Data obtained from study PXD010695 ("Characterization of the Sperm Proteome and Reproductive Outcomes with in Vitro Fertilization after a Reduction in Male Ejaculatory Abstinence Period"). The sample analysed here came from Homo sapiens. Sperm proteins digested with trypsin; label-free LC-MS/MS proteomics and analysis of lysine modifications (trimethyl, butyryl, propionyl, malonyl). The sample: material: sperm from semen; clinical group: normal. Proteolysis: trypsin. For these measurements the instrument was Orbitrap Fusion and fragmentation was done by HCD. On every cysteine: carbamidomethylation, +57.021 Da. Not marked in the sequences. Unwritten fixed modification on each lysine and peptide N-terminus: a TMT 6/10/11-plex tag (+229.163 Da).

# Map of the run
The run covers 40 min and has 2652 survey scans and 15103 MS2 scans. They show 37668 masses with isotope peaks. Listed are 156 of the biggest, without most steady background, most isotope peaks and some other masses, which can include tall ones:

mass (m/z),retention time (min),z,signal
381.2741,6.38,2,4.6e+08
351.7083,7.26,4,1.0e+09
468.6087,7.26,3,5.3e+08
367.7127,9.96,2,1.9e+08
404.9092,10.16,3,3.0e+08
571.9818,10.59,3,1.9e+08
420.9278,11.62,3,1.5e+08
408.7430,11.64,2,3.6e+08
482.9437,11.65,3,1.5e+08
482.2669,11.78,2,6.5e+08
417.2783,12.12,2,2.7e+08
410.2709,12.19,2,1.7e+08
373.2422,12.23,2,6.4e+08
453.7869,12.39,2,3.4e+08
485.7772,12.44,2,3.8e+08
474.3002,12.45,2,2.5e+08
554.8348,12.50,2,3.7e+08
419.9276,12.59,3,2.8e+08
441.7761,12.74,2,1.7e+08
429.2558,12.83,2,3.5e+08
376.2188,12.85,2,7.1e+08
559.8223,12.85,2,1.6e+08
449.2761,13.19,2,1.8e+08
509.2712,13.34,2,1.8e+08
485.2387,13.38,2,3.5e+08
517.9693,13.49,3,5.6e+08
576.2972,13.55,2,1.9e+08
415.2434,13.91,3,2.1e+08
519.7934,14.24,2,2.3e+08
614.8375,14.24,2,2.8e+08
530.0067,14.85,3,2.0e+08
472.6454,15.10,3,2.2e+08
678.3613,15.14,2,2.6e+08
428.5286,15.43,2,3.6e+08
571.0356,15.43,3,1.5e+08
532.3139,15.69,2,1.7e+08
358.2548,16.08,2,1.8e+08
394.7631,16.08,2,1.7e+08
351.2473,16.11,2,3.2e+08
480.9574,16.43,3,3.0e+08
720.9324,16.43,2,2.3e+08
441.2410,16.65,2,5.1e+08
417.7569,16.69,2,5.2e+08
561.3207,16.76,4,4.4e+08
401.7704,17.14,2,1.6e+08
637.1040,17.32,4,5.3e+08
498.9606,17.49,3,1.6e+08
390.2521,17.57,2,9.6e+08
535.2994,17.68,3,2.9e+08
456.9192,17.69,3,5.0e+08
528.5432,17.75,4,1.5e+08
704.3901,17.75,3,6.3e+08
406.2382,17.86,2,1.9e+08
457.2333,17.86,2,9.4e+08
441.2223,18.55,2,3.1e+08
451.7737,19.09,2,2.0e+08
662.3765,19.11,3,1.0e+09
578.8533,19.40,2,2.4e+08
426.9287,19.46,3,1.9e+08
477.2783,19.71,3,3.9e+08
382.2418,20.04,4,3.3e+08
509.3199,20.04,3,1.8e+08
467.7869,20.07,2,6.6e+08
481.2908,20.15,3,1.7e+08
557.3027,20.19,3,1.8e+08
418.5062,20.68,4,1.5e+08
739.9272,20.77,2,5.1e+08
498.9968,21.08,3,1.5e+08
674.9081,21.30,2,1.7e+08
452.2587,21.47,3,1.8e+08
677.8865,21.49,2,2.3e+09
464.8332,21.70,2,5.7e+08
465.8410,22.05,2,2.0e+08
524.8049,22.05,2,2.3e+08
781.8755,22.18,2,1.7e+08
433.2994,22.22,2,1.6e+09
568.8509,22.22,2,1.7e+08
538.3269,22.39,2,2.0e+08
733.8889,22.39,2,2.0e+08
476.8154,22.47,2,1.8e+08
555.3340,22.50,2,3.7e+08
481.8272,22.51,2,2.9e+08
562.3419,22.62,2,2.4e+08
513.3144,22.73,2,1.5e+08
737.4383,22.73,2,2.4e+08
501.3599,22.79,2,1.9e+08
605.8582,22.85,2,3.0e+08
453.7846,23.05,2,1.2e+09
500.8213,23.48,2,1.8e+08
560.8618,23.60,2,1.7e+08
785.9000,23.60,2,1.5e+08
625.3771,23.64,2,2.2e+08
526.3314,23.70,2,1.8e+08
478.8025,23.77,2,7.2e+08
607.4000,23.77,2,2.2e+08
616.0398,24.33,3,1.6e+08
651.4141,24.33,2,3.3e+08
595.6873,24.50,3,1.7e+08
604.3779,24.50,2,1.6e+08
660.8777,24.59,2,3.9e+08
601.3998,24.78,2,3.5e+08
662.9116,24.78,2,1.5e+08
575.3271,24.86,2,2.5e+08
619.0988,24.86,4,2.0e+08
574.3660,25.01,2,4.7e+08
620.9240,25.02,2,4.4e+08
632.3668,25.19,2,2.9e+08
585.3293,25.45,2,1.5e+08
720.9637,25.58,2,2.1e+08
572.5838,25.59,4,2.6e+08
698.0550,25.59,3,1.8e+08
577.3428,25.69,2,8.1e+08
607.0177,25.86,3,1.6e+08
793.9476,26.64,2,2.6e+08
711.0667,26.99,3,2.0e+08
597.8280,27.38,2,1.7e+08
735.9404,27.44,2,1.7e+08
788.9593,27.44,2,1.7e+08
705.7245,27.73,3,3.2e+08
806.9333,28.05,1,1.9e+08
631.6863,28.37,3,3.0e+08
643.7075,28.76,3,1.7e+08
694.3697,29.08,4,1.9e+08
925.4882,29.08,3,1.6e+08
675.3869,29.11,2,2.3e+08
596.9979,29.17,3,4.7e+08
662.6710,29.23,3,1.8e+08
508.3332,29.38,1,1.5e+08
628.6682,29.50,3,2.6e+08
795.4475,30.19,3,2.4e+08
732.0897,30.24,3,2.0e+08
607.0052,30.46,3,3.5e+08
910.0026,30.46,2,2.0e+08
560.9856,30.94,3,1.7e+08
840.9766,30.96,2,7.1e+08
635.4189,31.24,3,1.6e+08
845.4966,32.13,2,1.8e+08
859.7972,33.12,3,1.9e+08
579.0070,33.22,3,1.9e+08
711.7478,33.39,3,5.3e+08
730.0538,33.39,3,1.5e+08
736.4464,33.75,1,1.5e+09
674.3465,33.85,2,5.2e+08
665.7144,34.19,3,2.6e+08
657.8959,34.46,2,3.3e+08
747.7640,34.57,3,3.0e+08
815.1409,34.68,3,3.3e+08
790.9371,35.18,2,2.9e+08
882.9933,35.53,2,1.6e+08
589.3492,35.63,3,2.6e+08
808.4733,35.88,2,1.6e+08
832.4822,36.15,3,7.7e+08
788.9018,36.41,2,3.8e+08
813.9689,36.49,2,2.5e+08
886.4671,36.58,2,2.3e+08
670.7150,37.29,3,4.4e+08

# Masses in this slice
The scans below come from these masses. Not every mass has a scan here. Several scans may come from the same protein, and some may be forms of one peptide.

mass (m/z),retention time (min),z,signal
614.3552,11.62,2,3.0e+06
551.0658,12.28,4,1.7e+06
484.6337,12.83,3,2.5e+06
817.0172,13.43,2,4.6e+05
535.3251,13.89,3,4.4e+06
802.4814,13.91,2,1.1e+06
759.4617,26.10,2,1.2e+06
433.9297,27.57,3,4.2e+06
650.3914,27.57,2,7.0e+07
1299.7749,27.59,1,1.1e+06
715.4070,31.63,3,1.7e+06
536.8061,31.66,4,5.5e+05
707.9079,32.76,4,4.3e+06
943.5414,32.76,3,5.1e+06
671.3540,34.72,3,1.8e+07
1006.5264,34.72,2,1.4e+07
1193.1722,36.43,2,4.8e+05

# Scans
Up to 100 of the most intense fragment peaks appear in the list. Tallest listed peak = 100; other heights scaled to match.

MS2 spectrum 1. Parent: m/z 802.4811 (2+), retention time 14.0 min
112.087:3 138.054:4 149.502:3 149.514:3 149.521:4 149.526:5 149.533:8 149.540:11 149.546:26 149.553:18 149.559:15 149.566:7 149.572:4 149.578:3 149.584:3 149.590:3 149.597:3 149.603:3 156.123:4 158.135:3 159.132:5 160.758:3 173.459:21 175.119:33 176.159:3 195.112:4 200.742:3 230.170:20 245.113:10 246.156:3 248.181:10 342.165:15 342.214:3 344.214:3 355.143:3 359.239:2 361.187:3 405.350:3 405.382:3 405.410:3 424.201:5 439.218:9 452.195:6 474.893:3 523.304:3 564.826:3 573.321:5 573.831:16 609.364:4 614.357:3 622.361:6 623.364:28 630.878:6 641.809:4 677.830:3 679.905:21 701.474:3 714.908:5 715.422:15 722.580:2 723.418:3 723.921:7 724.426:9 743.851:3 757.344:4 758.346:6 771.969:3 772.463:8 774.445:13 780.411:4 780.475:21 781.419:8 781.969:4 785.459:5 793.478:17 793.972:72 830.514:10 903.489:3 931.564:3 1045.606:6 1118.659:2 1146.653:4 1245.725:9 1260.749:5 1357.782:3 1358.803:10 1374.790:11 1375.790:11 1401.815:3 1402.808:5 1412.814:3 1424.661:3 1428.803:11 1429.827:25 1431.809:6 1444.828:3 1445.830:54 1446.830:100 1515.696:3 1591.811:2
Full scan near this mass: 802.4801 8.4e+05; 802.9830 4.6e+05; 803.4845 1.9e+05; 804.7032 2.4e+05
Annotation: {"112.087": "immonium R-NH3", "175.119": "y1+", "230.170": "whole tag", "246.156": "y2+", "342.214": "y3-NH3+", "344.214": "b1+", "359.239": "y3+", "523.304": "b5++", "564.826": "b6-H2O++", "573.831": "b6++", "614.357": "b7-H2O++", "622.361": "y9-NH3++", "623.364": "b7++", "630.878": "y9++", "679.905": "b8++", "701.474": "b2+", "715.422": "b9++", "774.445": "y7+", "793.478": "p-H2O++", "793.972": "p-NH3++", "830.514": "b3+", "903.489": "y8+", "931.564": "b4+", "1045.606": "b5+", "1118.659": "a6+", "1146.653": "b6+", "1245.725": "b7+", "1260.749": "y9+", "1358.803": "b8+", "1412.814": "b9-NH3+", "1429.827": "b9+"}
Peptide: NKETNTVLAR 99%
From: RalBP1-associated Eps domain-containing protein 1 (REPS1, Q96D71)

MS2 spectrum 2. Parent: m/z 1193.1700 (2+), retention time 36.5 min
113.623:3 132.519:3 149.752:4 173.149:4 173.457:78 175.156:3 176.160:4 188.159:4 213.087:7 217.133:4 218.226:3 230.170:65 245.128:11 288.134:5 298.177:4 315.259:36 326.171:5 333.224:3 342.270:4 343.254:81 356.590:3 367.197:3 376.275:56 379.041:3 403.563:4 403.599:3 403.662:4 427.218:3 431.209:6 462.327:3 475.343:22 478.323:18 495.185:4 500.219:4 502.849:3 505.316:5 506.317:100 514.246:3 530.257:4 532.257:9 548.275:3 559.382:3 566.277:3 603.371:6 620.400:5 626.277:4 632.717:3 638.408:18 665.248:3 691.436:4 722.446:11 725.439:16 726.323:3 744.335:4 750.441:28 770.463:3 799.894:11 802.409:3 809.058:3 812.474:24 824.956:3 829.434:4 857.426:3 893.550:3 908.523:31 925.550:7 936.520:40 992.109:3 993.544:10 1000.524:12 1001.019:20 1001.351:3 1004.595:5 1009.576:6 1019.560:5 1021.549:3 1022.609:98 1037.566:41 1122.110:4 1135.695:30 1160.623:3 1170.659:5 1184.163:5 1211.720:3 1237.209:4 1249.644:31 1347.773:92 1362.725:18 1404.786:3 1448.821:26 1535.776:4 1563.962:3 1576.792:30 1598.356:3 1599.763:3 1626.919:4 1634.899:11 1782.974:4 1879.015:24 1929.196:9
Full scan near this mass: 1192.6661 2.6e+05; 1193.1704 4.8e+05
Annotation: {"213.087": "int PD", "217.133": "int PF-CO", "230.170": "whole tag", "245.128": "int PF", "288.134": "int WT", "298.177": "int PLS", "315.259": "a1+", "326.171": "int PDI", "343.254": "b1+", "376.275": "y1+", "427.218": "int TPDI", "431.209": "int PFW", "475.343": "y2+", "478.323": "a2+", "506.317": "b2+", "532.257": "int PFWT", "548.275": "int PLSSY", "603.371": "b3+", "620.400": "y3-H2O+", "638.408": "y3+", "722.446": "a4+", "725.439": "y4+", "744.335": "int PFWTPD", "750.441": "b4+", "812.474": "y5+", "908.523": "y6-NH3+", "925.550": "y6+", "936.520": "b5+", "1004.595": "y7-H2O+", "1009.576": "a6+", "1019.560": "b6-H2O+", "1021.549": "y15++", "1022.609": "y7+", "1037.566": "b6+", "1135.695": "y8+", "1184.163": "p-NH3++", "1249.644": "b8+", "1347.773": "y10+", "1362.725": "b9+", "1448.821": "y11+", "1634.899": "y12+", "1879.015": "y14+"}
Peptide: IYPFWTPDIPLSSYVK as its M+1 isotope 99%
From: Tetratricopeptide repeat protein 38 (TTC38, Q5R3I4)

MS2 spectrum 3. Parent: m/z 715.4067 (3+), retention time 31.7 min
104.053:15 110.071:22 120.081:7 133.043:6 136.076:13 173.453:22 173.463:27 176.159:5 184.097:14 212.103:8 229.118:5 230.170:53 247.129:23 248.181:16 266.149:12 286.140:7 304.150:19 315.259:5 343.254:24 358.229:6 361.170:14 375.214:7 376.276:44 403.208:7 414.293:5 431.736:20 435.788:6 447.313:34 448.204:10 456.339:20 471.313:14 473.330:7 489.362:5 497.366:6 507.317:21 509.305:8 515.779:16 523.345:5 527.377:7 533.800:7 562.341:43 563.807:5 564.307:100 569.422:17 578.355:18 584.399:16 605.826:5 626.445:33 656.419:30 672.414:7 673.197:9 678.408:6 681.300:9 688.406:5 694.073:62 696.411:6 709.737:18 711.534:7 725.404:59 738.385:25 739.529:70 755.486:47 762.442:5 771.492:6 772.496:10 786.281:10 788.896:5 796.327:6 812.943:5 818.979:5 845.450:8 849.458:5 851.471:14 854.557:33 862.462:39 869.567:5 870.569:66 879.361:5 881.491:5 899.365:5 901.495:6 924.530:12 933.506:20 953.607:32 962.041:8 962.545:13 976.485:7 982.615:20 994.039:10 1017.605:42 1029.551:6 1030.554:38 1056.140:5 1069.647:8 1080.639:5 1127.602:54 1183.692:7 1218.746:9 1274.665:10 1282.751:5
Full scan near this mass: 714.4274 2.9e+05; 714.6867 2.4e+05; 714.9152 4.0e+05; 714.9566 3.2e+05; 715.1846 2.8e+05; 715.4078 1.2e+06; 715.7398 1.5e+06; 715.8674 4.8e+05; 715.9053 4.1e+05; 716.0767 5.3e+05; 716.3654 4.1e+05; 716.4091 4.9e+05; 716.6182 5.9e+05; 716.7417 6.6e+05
Annotation: {"104.053": "immonium M", "110.071": "immonium H", "136.076": "immonium Y", "230.170": "whole tag", "266.149": "int PPA", "315.259": "a1+", "343.254": "b1+", "376.276": "y1+", "403.208": "int PPAH", "431.736": "y5++", "447.313": "y2+", "456.339": "b2+", "515.779": "y7++", "562.341": "y3+", "564.307": "y8++", "569.422": "b3+", "626.445": "b4+", "681.300": "int PPAHYD", "694.073": "p-CH4SO+++", "709.737": "p-NH3+++", "711.534": "a5+", "725.404": "y4+", "739.529": "b5+", "849.458": "b13++", "862.462": "y5+", "870.569": "b6+", "933.506": "y6+", "953.607": "b7-CH4SO+", "1017.605": "b7+", "1030.554": "y7+", "1127.602": "y8+", "1218.746": "b10-CH4SO+", "1282.751": "b10+"}
Peptide: LILGLMM[+15.9949]PPAHYDAK 99%
From: Annexin A6 (ANXA6, P08133)

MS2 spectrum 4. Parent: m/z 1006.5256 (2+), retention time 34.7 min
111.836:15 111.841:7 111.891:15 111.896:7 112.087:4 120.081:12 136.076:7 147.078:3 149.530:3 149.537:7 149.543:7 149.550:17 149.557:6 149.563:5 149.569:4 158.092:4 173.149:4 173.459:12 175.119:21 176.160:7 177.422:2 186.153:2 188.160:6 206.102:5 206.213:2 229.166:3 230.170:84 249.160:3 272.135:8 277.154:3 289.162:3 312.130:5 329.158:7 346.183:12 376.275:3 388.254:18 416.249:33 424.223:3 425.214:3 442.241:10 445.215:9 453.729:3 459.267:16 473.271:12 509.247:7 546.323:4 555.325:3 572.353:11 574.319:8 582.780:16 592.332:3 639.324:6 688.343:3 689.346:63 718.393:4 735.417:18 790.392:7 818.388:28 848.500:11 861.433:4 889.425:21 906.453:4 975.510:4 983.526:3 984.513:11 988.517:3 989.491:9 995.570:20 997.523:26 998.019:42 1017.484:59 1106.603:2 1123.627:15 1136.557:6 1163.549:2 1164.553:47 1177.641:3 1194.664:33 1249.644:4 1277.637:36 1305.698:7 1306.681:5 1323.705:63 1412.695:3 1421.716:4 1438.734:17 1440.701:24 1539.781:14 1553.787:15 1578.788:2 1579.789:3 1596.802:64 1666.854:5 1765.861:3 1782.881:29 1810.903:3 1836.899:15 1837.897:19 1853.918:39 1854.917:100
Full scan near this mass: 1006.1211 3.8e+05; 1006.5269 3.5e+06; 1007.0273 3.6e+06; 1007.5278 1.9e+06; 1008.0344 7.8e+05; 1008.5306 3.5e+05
Annotation: {"112.087": "immonium R-NH3", "120.081": "immonium F", "136.076": "immonium Y", "158.092": "y1-NH3+", "175.119": "y1+", "230.170": "whole tag", "249.160": "int IY-CO", "272.135": "y2-NH3+", "277.154": "int IY", "289.162": "y2+", "329.158": "y3-NH3+", "346.183": "y3+", "388.254": "a1+", "416.249": "b1+", "424.223": "int FIY", "442.241": "y4-NH3+", "459.267": "y4+", "473.271": "b2+", "546.323": "a3+", "555.325": "y5-NH3+", "572.353": "y5+", "574.319": "b3+", "689.346": "b4+", "718.393": "y6-NH3+", "735.417": "y6+", "790.392": "y14-NH3++", "818.388": "b5+", "848.500": "y7+", "861.433": "a6+", "889.425": "b6+", "989.491": "a7+", "995.570": "y8+", "997.523": "p-H2O++", "998.019": "p-NH3++", "1017.484": "b7+", "1106.603": "y9-NH3+", "1123.627": "y9+", "1136.557": "a8+", "1164.553": "b8+", "1177.641": "y10-NH3+", "1194.664": "y10+", "1249.644": "a9+", "1277.637": "b9+", "1305.698": "y11-H2O+", "1306.681": "y11-NH3+", "1323.705": "y11+", "1421.716": "y12-NH3+", "1438.734": "y12+", "1440.701": "b10+", "1539.781": "y13+", "1553.787": "b11+", "1578.788": "y14-H2O+", "1579.789": "y14-NH3+", "1596.802": "y14+", "1666.854": "b12+"}
Peptide: WGTDEAQFIYILGNR 99%
From: Annexin A6 (ANXA6, P08133)

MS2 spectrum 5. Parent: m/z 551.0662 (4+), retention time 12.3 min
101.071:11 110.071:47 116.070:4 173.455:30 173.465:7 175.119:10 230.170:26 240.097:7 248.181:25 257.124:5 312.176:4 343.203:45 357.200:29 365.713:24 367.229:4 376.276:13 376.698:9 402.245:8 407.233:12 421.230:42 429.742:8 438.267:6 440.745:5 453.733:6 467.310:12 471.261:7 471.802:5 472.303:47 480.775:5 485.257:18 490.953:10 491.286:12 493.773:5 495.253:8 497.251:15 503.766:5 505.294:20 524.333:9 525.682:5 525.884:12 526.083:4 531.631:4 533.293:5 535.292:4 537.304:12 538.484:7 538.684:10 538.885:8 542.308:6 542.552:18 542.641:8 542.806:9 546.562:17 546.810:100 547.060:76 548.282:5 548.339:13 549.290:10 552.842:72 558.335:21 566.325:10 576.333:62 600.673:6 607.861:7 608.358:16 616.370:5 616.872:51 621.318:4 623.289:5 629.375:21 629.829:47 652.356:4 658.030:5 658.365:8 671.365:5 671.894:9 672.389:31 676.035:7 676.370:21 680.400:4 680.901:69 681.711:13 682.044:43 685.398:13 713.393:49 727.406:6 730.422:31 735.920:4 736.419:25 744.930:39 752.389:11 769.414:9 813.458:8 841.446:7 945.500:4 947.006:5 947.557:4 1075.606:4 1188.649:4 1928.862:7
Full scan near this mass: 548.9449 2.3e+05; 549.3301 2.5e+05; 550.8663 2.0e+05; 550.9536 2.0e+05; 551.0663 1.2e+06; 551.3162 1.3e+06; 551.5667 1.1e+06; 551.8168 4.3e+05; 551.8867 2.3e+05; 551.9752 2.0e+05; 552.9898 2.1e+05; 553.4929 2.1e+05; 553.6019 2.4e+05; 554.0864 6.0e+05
Annotation: {"101.071": "immonium Q", "110.071": "immonium H", "230.170": "whole tag", "257.124": "int QQ", "357.200": "b4++", "376.276": "y1+", "407.233": "y10++++", "421.230": "b5++", "467.310": "y4++", "485.257": "b6++", "505.294": "b2+", "524.333": "y5++", "542.641": "b10+++", "546.562": "p-H2O++++", "546.810": "p-NH3++++", "547.060": "p-NH3++++ iso1", "548.339": "a3+", "549.290": "b7++", "552.842": "y6++", "576.333": "b3+", "607.861": "y7-H2O++", "608.358": "y7-NH3++", "616.872": "y7++", "671.894": "y8-H2O++", "672.389": "y8-NH3++", "680.901": "y8++", "685.398": "a4+", "713.393": "b4+", "735.920": "y9-H2O++", "736.419": "y9-NH3++", "744.930": "y9++", "813.458": "a5+", "841.446": "b5+"}
Peptide: FQAHQQQGNKAEK 99%
From: Guanine nucleotide-exchange factor SEC12 (PREB, Q9HCU5)

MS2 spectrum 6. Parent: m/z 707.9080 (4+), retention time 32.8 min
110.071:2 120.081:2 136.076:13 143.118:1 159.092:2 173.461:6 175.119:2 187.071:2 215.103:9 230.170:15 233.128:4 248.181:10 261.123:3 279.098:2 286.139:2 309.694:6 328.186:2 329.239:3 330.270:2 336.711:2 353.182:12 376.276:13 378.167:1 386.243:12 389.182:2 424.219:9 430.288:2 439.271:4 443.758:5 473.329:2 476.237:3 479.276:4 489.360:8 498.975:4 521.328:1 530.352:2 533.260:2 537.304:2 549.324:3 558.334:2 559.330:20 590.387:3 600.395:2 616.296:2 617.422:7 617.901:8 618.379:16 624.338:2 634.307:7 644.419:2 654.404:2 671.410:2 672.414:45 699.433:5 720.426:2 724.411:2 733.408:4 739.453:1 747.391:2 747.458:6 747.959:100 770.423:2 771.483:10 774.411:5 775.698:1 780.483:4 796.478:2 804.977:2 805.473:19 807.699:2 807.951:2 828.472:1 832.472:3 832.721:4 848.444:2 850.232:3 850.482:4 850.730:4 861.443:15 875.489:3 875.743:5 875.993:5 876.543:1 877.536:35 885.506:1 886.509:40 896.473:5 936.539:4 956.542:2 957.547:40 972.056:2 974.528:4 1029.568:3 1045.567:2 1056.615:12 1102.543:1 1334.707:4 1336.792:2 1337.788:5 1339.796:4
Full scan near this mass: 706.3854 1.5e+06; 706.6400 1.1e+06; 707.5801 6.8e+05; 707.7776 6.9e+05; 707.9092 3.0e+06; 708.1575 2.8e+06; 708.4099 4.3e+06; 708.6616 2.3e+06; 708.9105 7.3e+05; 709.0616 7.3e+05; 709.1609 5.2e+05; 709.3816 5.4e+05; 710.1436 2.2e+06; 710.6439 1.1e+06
Annotation: {"136.076": "immonium Y", "187.071": "int DA", "215.103": "int VD", "230.170": "whole tag", "233.128": "int PY-CO", "261.123": "int PY", "279.098": "int YD", "286.139": "int VDA", "328.186": "int LVD", "329.239": "b1+", "376.276": "y1+", "378.167": "int VYD", "389.182": "int PYQ", "430.288": "b2+", "439.271": "y5++", "489.360": "y2+", "498.975": "y8+++", "521.328": "int YK", "559.330": "b3+", "600.395": "y3-NH3+", "617.422": "y3+", "617.901": "y6++", "618.379": "int PYK", "644.419": "a4+", "654.404": "b4-H2O+", "672.414": "b4+", "699.433": "y7++", "733.408": "int DPYK", "747.959": "y8++", "771.483": "b5+", "780.483": "y4+", "805.473": "y9++", "877.536": "y5+", "886.509": "b6+", "936.539": "y11++", "957.547": "b7+", "972.056": "y12++", "1029.568": "y13++", "1056.615": "b8+", "1334.707": "b10+"}
Peptide: VTELVDAVYDPYKPYQLK 99%
From: Conserved oligomeric Golgi complex subunit 7 (COG7, P83436)

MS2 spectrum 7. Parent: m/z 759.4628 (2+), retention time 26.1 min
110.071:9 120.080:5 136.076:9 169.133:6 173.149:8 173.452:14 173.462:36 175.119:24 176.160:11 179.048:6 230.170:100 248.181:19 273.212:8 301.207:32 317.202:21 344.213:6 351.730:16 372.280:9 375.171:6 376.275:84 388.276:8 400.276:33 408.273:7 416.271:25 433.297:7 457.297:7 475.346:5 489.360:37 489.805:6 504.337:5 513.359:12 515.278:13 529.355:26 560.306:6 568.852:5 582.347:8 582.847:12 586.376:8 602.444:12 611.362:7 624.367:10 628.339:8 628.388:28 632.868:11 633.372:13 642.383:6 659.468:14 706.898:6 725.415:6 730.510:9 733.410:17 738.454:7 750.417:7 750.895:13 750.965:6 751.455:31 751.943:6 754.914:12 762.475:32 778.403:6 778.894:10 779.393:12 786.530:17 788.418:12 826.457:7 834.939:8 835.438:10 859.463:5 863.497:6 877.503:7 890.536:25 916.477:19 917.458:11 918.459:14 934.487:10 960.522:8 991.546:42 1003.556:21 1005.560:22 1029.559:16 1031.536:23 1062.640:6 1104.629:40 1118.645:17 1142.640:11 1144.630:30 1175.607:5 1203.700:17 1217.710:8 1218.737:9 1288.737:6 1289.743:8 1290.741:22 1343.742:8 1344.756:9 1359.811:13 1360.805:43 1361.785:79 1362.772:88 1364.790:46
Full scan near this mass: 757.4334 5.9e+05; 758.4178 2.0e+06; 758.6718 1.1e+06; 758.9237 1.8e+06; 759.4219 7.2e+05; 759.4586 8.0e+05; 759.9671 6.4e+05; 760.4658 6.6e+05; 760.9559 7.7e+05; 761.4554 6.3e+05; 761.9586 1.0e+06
Annotation: {"230.170": "whole tag", "273.212": "a1+", "301.207": "b1+", "372.280": "a2+", "376.275": "y1+", "400.276": "b2+", "489.360": "y2+", "513.359": "b3+", "602.444": "y3+", "628.388": "b4+", "659.468": "y4+", "730.510": "y5+", "788.418": "b5+", "859.463": "b6+", "890.536": "y6+", "916.477": "b7+", "1005.560": "y7+", "1029.559": "b8+", "1118.645": "y8+", "1142.640": "b9+", "1217.710": "y9+"}
Peptide: AVIDCAGILK 99%
From: Nuclear factor of activated T-cells, cytoplasmic 1 (NFATC1, O95644)
Probably mixed in: SVLGGDCLLK/2 at m/z 760.45, with b2+ 416.271, b3+ 529.355, b4+ 586.376, y4+ 762.475, y5+ 877.503, b7+ 918.459, y7+ 991.546, b8+ 1031.536, y8+ 1104.629, b9+ 1144.630, y9+ 1203.700

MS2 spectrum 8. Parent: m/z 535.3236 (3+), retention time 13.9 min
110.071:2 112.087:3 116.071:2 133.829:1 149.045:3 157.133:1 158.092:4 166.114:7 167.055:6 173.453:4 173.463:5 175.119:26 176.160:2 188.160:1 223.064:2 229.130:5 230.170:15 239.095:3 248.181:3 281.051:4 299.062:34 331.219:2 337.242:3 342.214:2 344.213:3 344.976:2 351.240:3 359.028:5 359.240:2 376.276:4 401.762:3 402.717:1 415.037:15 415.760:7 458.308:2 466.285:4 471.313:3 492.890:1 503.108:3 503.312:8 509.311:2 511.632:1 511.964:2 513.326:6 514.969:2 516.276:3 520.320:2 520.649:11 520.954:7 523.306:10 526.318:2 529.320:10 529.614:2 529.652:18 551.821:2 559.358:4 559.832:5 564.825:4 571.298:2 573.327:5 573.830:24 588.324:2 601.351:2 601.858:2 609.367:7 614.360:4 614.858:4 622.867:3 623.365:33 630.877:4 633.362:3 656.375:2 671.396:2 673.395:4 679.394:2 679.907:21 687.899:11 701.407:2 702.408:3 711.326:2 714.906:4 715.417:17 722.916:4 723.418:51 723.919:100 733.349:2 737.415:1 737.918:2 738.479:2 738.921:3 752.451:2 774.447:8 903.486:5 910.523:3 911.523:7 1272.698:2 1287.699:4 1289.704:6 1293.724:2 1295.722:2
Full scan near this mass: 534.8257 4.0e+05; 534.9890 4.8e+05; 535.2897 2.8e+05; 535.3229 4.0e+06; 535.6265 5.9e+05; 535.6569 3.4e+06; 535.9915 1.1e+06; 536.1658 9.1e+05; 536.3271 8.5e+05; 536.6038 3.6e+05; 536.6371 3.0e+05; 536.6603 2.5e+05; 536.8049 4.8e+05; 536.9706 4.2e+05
The same neutral mass as scan 1, at another charge and at about the same time. Recurring here: scan 1's b6++, b7++, b8++, y1+, y3+, y7+, y8+ and y9++.
Annotation: {"112.087": "immonium R-NH3", "158.092": "y1-NH3+", "175.119": "y1+", "229.130": "y2-NH3+", "230.170": "whole tag", "342.214": "y3-NH3+", "344.213": "b1+", "351.240": "b2++", "359.240": "y3+", "415.760": "b3++", "458.308": "y4+", "466.285": "b4++", "523.306": "b5++", "529.320": "p-H2O+++", "529.652": "p-NH3+++", "559.358": "y5+", "564.825": "b6-H2O++", "573.830": "b6++", "614.360": "b7-H2O++", "614.858": "b7-H2O++ iso1", "623.365": "b7++", "630.877": "y9++", "656.375": "y6-NH3+", "671.396": "b8-NH3++", "673.395": "y6+", "679.907": "b8++", "774.447": "y7+", "903.486": "y8+"}
Peptide: NKETNTVLAR 99%
From: RalBP1-associated Eps domain-containing protein 1 (REPS1, Q96D71)

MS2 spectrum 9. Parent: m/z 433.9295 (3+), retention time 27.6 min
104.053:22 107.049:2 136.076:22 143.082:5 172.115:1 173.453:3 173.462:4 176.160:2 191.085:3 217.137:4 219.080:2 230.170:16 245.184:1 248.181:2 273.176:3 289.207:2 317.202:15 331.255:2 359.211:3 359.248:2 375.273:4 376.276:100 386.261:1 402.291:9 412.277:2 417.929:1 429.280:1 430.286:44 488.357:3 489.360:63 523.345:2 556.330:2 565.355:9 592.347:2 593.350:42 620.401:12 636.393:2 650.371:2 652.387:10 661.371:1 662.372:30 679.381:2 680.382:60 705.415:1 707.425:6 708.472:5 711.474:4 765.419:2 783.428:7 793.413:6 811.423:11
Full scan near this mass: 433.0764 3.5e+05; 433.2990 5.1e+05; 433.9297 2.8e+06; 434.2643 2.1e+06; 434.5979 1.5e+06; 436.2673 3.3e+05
Annotation: {"104.053": "immonium M", "136.076": "immonium Y", "191.085": "int SM-CO", "219.080": "int SM", "230.170": "whole tag", "245.184": "y2++", "289.207": "a1+", "317.202": "b1+", "359.248": "y1-NH3+", "376.276": "y1+", "402.291": "a2+", "412.277": "b2-H2O+", "430.286": "b2+", "489.360": "y2+", "565.355": "a3+", "593.350": "b3+", "620.401": "y3+", "652.387": "a4+", "662.372": "b4-H2O+", "680.382": "b4+", "783.428": "a5+", "793.413": "b5-H2O+", "811.423": "b5+"}
Peptide: SLYSMIK 99%
From: Annexin A6 (ANXA6, P08133) (or a close relative)

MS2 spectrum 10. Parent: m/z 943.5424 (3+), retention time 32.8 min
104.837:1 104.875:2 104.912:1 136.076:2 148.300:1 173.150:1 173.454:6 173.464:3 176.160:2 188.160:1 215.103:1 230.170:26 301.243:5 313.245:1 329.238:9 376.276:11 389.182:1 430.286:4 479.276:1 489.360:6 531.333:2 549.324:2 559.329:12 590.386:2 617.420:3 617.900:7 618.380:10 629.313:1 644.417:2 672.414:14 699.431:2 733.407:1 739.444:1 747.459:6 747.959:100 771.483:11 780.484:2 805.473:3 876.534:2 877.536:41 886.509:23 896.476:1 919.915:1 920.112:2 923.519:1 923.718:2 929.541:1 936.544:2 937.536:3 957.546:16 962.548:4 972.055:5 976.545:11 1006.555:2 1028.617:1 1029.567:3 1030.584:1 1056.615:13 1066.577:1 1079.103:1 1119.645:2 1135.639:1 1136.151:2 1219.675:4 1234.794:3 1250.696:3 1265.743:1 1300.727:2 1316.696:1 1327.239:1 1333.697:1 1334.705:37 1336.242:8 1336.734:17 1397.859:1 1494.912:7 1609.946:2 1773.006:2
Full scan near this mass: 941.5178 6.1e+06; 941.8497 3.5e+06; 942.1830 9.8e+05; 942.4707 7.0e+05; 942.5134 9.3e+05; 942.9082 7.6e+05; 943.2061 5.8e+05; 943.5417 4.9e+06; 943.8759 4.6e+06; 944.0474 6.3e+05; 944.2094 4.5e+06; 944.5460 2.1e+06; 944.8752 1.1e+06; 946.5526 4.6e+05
The same neutral mass as scan 6, in a different charge state and at about the same time. Recurring here: that scan's y5+, y6++, y7++, y8++, y9++, y11++, y12++ and y13++.
Annotation: {"136.076": "immonium Y", "215.103": "int VD", "230.170": "whole tag", "301.243": "a1+", "329.238": "b1+", "376.276": "y1+", "389.182": "int PYQ", "430.286": "b2+", "489.360": "y2+", "531.333": "a3+", "559.329": "b3+", "617.420": "y3+", "617.900": "y6++", "618.380": "int PYK", "644.417": "a4+", "672.414": "b4+", "699.431": "y7++", "733.407": "int DPYK", "739.444": "y8-NH3++", "747.959": "y8++", "771.483": "b5+", "780.484": "y4+", "805.473": "y9++", "877.536": "y5+", "886.509": "b6+", "936.544": "y11++", "937.536": "p-H2O+++", "957.546": "b7+", "972.055": "y12++", "976.545": "b13++", "1006.555": "int PYKPYQ", "1028.617": "a8+", "1029.567": "y13++", "1056.615": "b8+", "1079.103": "y14++", "1135.639": "y15++", "1136.151": "y15++ iso1", "1219.675": "b9+", "1234.794": "y6+", "1250.696": "y17++", "1316.696": "b10-H2O+", "1334.705": "b10+", "1397.859": "y7+", "1494.912": "y8+", "1609.946": "y9+", "1773.006": "y10+"}
Peptide: VTELVDAVYDPYKPYQLK 99%
From: Conserved oligomeric Golgi complex subunit 7 (COG7, P83436)

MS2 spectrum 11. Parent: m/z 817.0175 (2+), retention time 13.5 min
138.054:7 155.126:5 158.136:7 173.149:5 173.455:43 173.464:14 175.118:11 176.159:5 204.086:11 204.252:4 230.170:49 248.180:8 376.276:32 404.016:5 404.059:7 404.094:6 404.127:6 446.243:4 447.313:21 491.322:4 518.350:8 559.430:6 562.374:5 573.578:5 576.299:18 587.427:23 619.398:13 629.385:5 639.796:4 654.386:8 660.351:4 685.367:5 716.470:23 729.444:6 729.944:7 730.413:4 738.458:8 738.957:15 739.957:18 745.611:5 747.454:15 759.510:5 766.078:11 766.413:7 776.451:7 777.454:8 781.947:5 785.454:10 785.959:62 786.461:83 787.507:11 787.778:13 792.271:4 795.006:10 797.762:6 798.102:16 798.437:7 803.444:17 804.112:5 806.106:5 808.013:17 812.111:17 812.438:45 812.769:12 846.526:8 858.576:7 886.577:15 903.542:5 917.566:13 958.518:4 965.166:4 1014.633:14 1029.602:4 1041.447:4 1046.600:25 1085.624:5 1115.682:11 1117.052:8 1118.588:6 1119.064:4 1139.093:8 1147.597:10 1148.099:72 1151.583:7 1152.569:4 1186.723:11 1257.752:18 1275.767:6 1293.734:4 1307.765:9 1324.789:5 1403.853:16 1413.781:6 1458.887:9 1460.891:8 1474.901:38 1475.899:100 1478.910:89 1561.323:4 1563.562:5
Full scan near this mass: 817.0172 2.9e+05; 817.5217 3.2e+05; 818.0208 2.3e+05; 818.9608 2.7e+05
Annotation: {"230.170": "whole tag", "376.276": "y1+", "447.313": "y2+", "518.350": "y3+", "559.430": "a1+", "587.427": "b1+", "619.398": "y4+", "629.385": "b8++", "716.470": "b2+", "729.444": "y5-H2O+", "747.454": "y5+", "759.510": "a3+", "787.507": "b3+", "808.013": "p-H2O++", "846.526": "y6+", "858.576": "a4+", "886.577": "b4+", "917.566": "y7+", "1014.633": "b5+", "1046.600": "y8+", "1115.682": "b6+", "1186.723": "b7+", "1257.752": "b8+"}
Peptide: KEAVQTAAK 99%
From: Aspartyl aminopeptidase (DNPEP, Q9ULA0)

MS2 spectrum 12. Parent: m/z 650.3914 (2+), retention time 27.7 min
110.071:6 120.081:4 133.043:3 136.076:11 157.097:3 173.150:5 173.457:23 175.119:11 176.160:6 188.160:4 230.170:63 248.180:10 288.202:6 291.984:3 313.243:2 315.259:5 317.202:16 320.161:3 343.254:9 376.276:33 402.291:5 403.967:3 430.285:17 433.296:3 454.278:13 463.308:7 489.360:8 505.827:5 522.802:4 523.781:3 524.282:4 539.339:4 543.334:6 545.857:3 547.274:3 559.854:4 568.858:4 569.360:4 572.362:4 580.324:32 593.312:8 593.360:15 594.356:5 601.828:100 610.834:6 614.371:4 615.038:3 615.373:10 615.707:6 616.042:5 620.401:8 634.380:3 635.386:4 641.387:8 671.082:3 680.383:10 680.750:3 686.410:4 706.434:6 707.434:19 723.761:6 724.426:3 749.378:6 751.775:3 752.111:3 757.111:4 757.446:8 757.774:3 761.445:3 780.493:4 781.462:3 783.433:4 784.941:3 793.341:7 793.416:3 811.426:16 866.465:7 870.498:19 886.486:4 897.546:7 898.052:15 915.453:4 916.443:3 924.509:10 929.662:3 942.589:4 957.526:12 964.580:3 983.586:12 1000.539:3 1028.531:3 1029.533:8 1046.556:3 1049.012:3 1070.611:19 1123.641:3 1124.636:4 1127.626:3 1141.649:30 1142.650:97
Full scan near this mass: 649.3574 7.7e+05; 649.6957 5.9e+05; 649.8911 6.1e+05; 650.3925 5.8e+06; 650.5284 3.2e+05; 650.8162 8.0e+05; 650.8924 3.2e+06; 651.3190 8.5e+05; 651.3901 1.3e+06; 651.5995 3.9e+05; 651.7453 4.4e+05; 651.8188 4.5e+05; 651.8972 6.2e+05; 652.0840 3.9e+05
The same neutral mass as scan 9, at another charge and at about the same time. The peaks in common include that scan's b1+, b2+, b4+, b5+, y1+, y2+ and y3+.
Annotation: {"136.076": "immonium Y", "230.170": "whole tag", "317.202": "b1+", "376.276": "y1+", "402.291": "a2+", "430.285": "b2+", "489.360": "y2+", "620.401": "y3+", "641.387": "p-H2O++", "680.383": "b4+", "707.434": "y4+", "783.433": "a5+", "793.416": "b5-H2O+", "811.426": "b5+", "870.498": "y5+", "924.509": "b6+", "983.586": "y6+"}
Peptide: SLYSMIK 99%
From: Annexin A6 (ANXA6, P08133) (or a close relative)

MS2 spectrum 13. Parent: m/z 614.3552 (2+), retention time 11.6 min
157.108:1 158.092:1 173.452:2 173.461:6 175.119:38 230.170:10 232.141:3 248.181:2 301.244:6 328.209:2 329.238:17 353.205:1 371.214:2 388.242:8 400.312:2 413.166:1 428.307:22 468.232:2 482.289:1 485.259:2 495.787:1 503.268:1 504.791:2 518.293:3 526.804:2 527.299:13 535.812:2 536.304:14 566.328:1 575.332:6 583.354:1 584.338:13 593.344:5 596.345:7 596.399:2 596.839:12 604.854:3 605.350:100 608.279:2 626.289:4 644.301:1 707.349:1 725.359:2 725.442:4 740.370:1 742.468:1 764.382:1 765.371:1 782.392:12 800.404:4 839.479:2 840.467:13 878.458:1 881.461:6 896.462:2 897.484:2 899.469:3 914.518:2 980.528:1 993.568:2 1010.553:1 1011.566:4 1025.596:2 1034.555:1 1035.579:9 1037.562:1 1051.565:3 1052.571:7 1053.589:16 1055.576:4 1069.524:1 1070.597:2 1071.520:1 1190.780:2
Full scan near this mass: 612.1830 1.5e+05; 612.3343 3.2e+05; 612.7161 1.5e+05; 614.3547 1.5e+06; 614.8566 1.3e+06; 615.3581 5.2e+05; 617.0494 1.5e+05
Annotation: {"157.108": "y1-H2O+", "158.092": "y1-NH3+", "175.119": "y1+", "230.170": "whole tag", "301.244": "a1+", "329.238": "b1+", "371.214": "y3-NH3+", "388.242": "y3+", "400.312": "a2+", "413.166": "int PAED", "428.307": "b2+", "485.259": "y4-H2O+", "503.268": "y4+", "518.293": "b8-H2O++", "527.299": "b8++", "596.399": "b4+", "605.350": "p-H2O++", "626.289": "int PAEDGR", "725.442": "b5+", "782.392": "y7-H2O+", "800.404": "y7+", "840.467": "b6+", "881.461": "y8-H2O+", "897.484": "b7+", "899.469": "y8+", "1025.596": "a8+", "1035.579": "b8-H2O+", "1053.589": "b8+"}
Peptide: VVPAEDGRR 99%
From: Ras-related protein Rab-3D (RAB3D, O95716)

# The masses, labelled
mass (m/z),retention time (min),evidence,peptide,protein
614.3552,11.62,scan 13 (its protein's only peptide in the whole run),VVPAEDGRR,RAB3D (rests on one peptide)
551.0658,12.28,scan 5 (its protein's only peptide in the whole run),FQAHQQQGNKAEK,PREB (rests on one peptide)
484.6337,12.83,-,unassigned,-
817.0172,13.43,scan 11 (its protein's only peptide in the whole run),KEAVQTAAK,DNPEP (rests on one peptide)
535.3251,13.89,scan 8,NKETNTVLAR,REPS1
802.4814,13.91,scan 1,NKETNTVLAR,REPS1
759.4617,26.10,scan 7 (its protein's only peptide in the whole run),AVIDCAGILK,NFATC1 (rests on one peptide)
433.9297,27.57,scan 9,SLYSMIK,ANXA6 (or a close relative)
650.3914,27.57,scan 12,SLYSMIK,ANXA6 (or a close relative)
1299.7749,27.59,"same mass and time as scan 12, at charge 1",SLYSMIK,ANXA6 (or a close relative)
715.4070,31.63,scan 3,LILGLMM[+15.9949]PPAHYDAK,ANXA6
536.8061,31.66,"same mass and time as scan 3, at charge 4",LILGLMM[+15.9949]PPAHYDAK,ANXA6
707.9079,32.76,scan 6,VTELVDAVYDPYKPYQLK,COG7
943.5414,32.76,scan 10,VTELVDAVYDPYKPYQLK,COG7
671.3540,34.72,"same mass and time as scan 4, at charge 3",WGTDEAQFIYILGNR,ANXA6
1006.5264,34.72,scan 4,WGTDEAQFIYILGNR,ANXA6
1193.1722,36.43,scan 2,IYPFWTPDIPLSSYVK as its M+1 isotope,TTC38

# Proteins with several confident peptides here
- Scans 3, 4, 9 and 12: 3 peptides of Annexin A6 (ANXA6, P08133). These scans cover residues 192-206, 300-306 and 428-442 of its 673 residues. 1 of the peptides could also come from a close relative.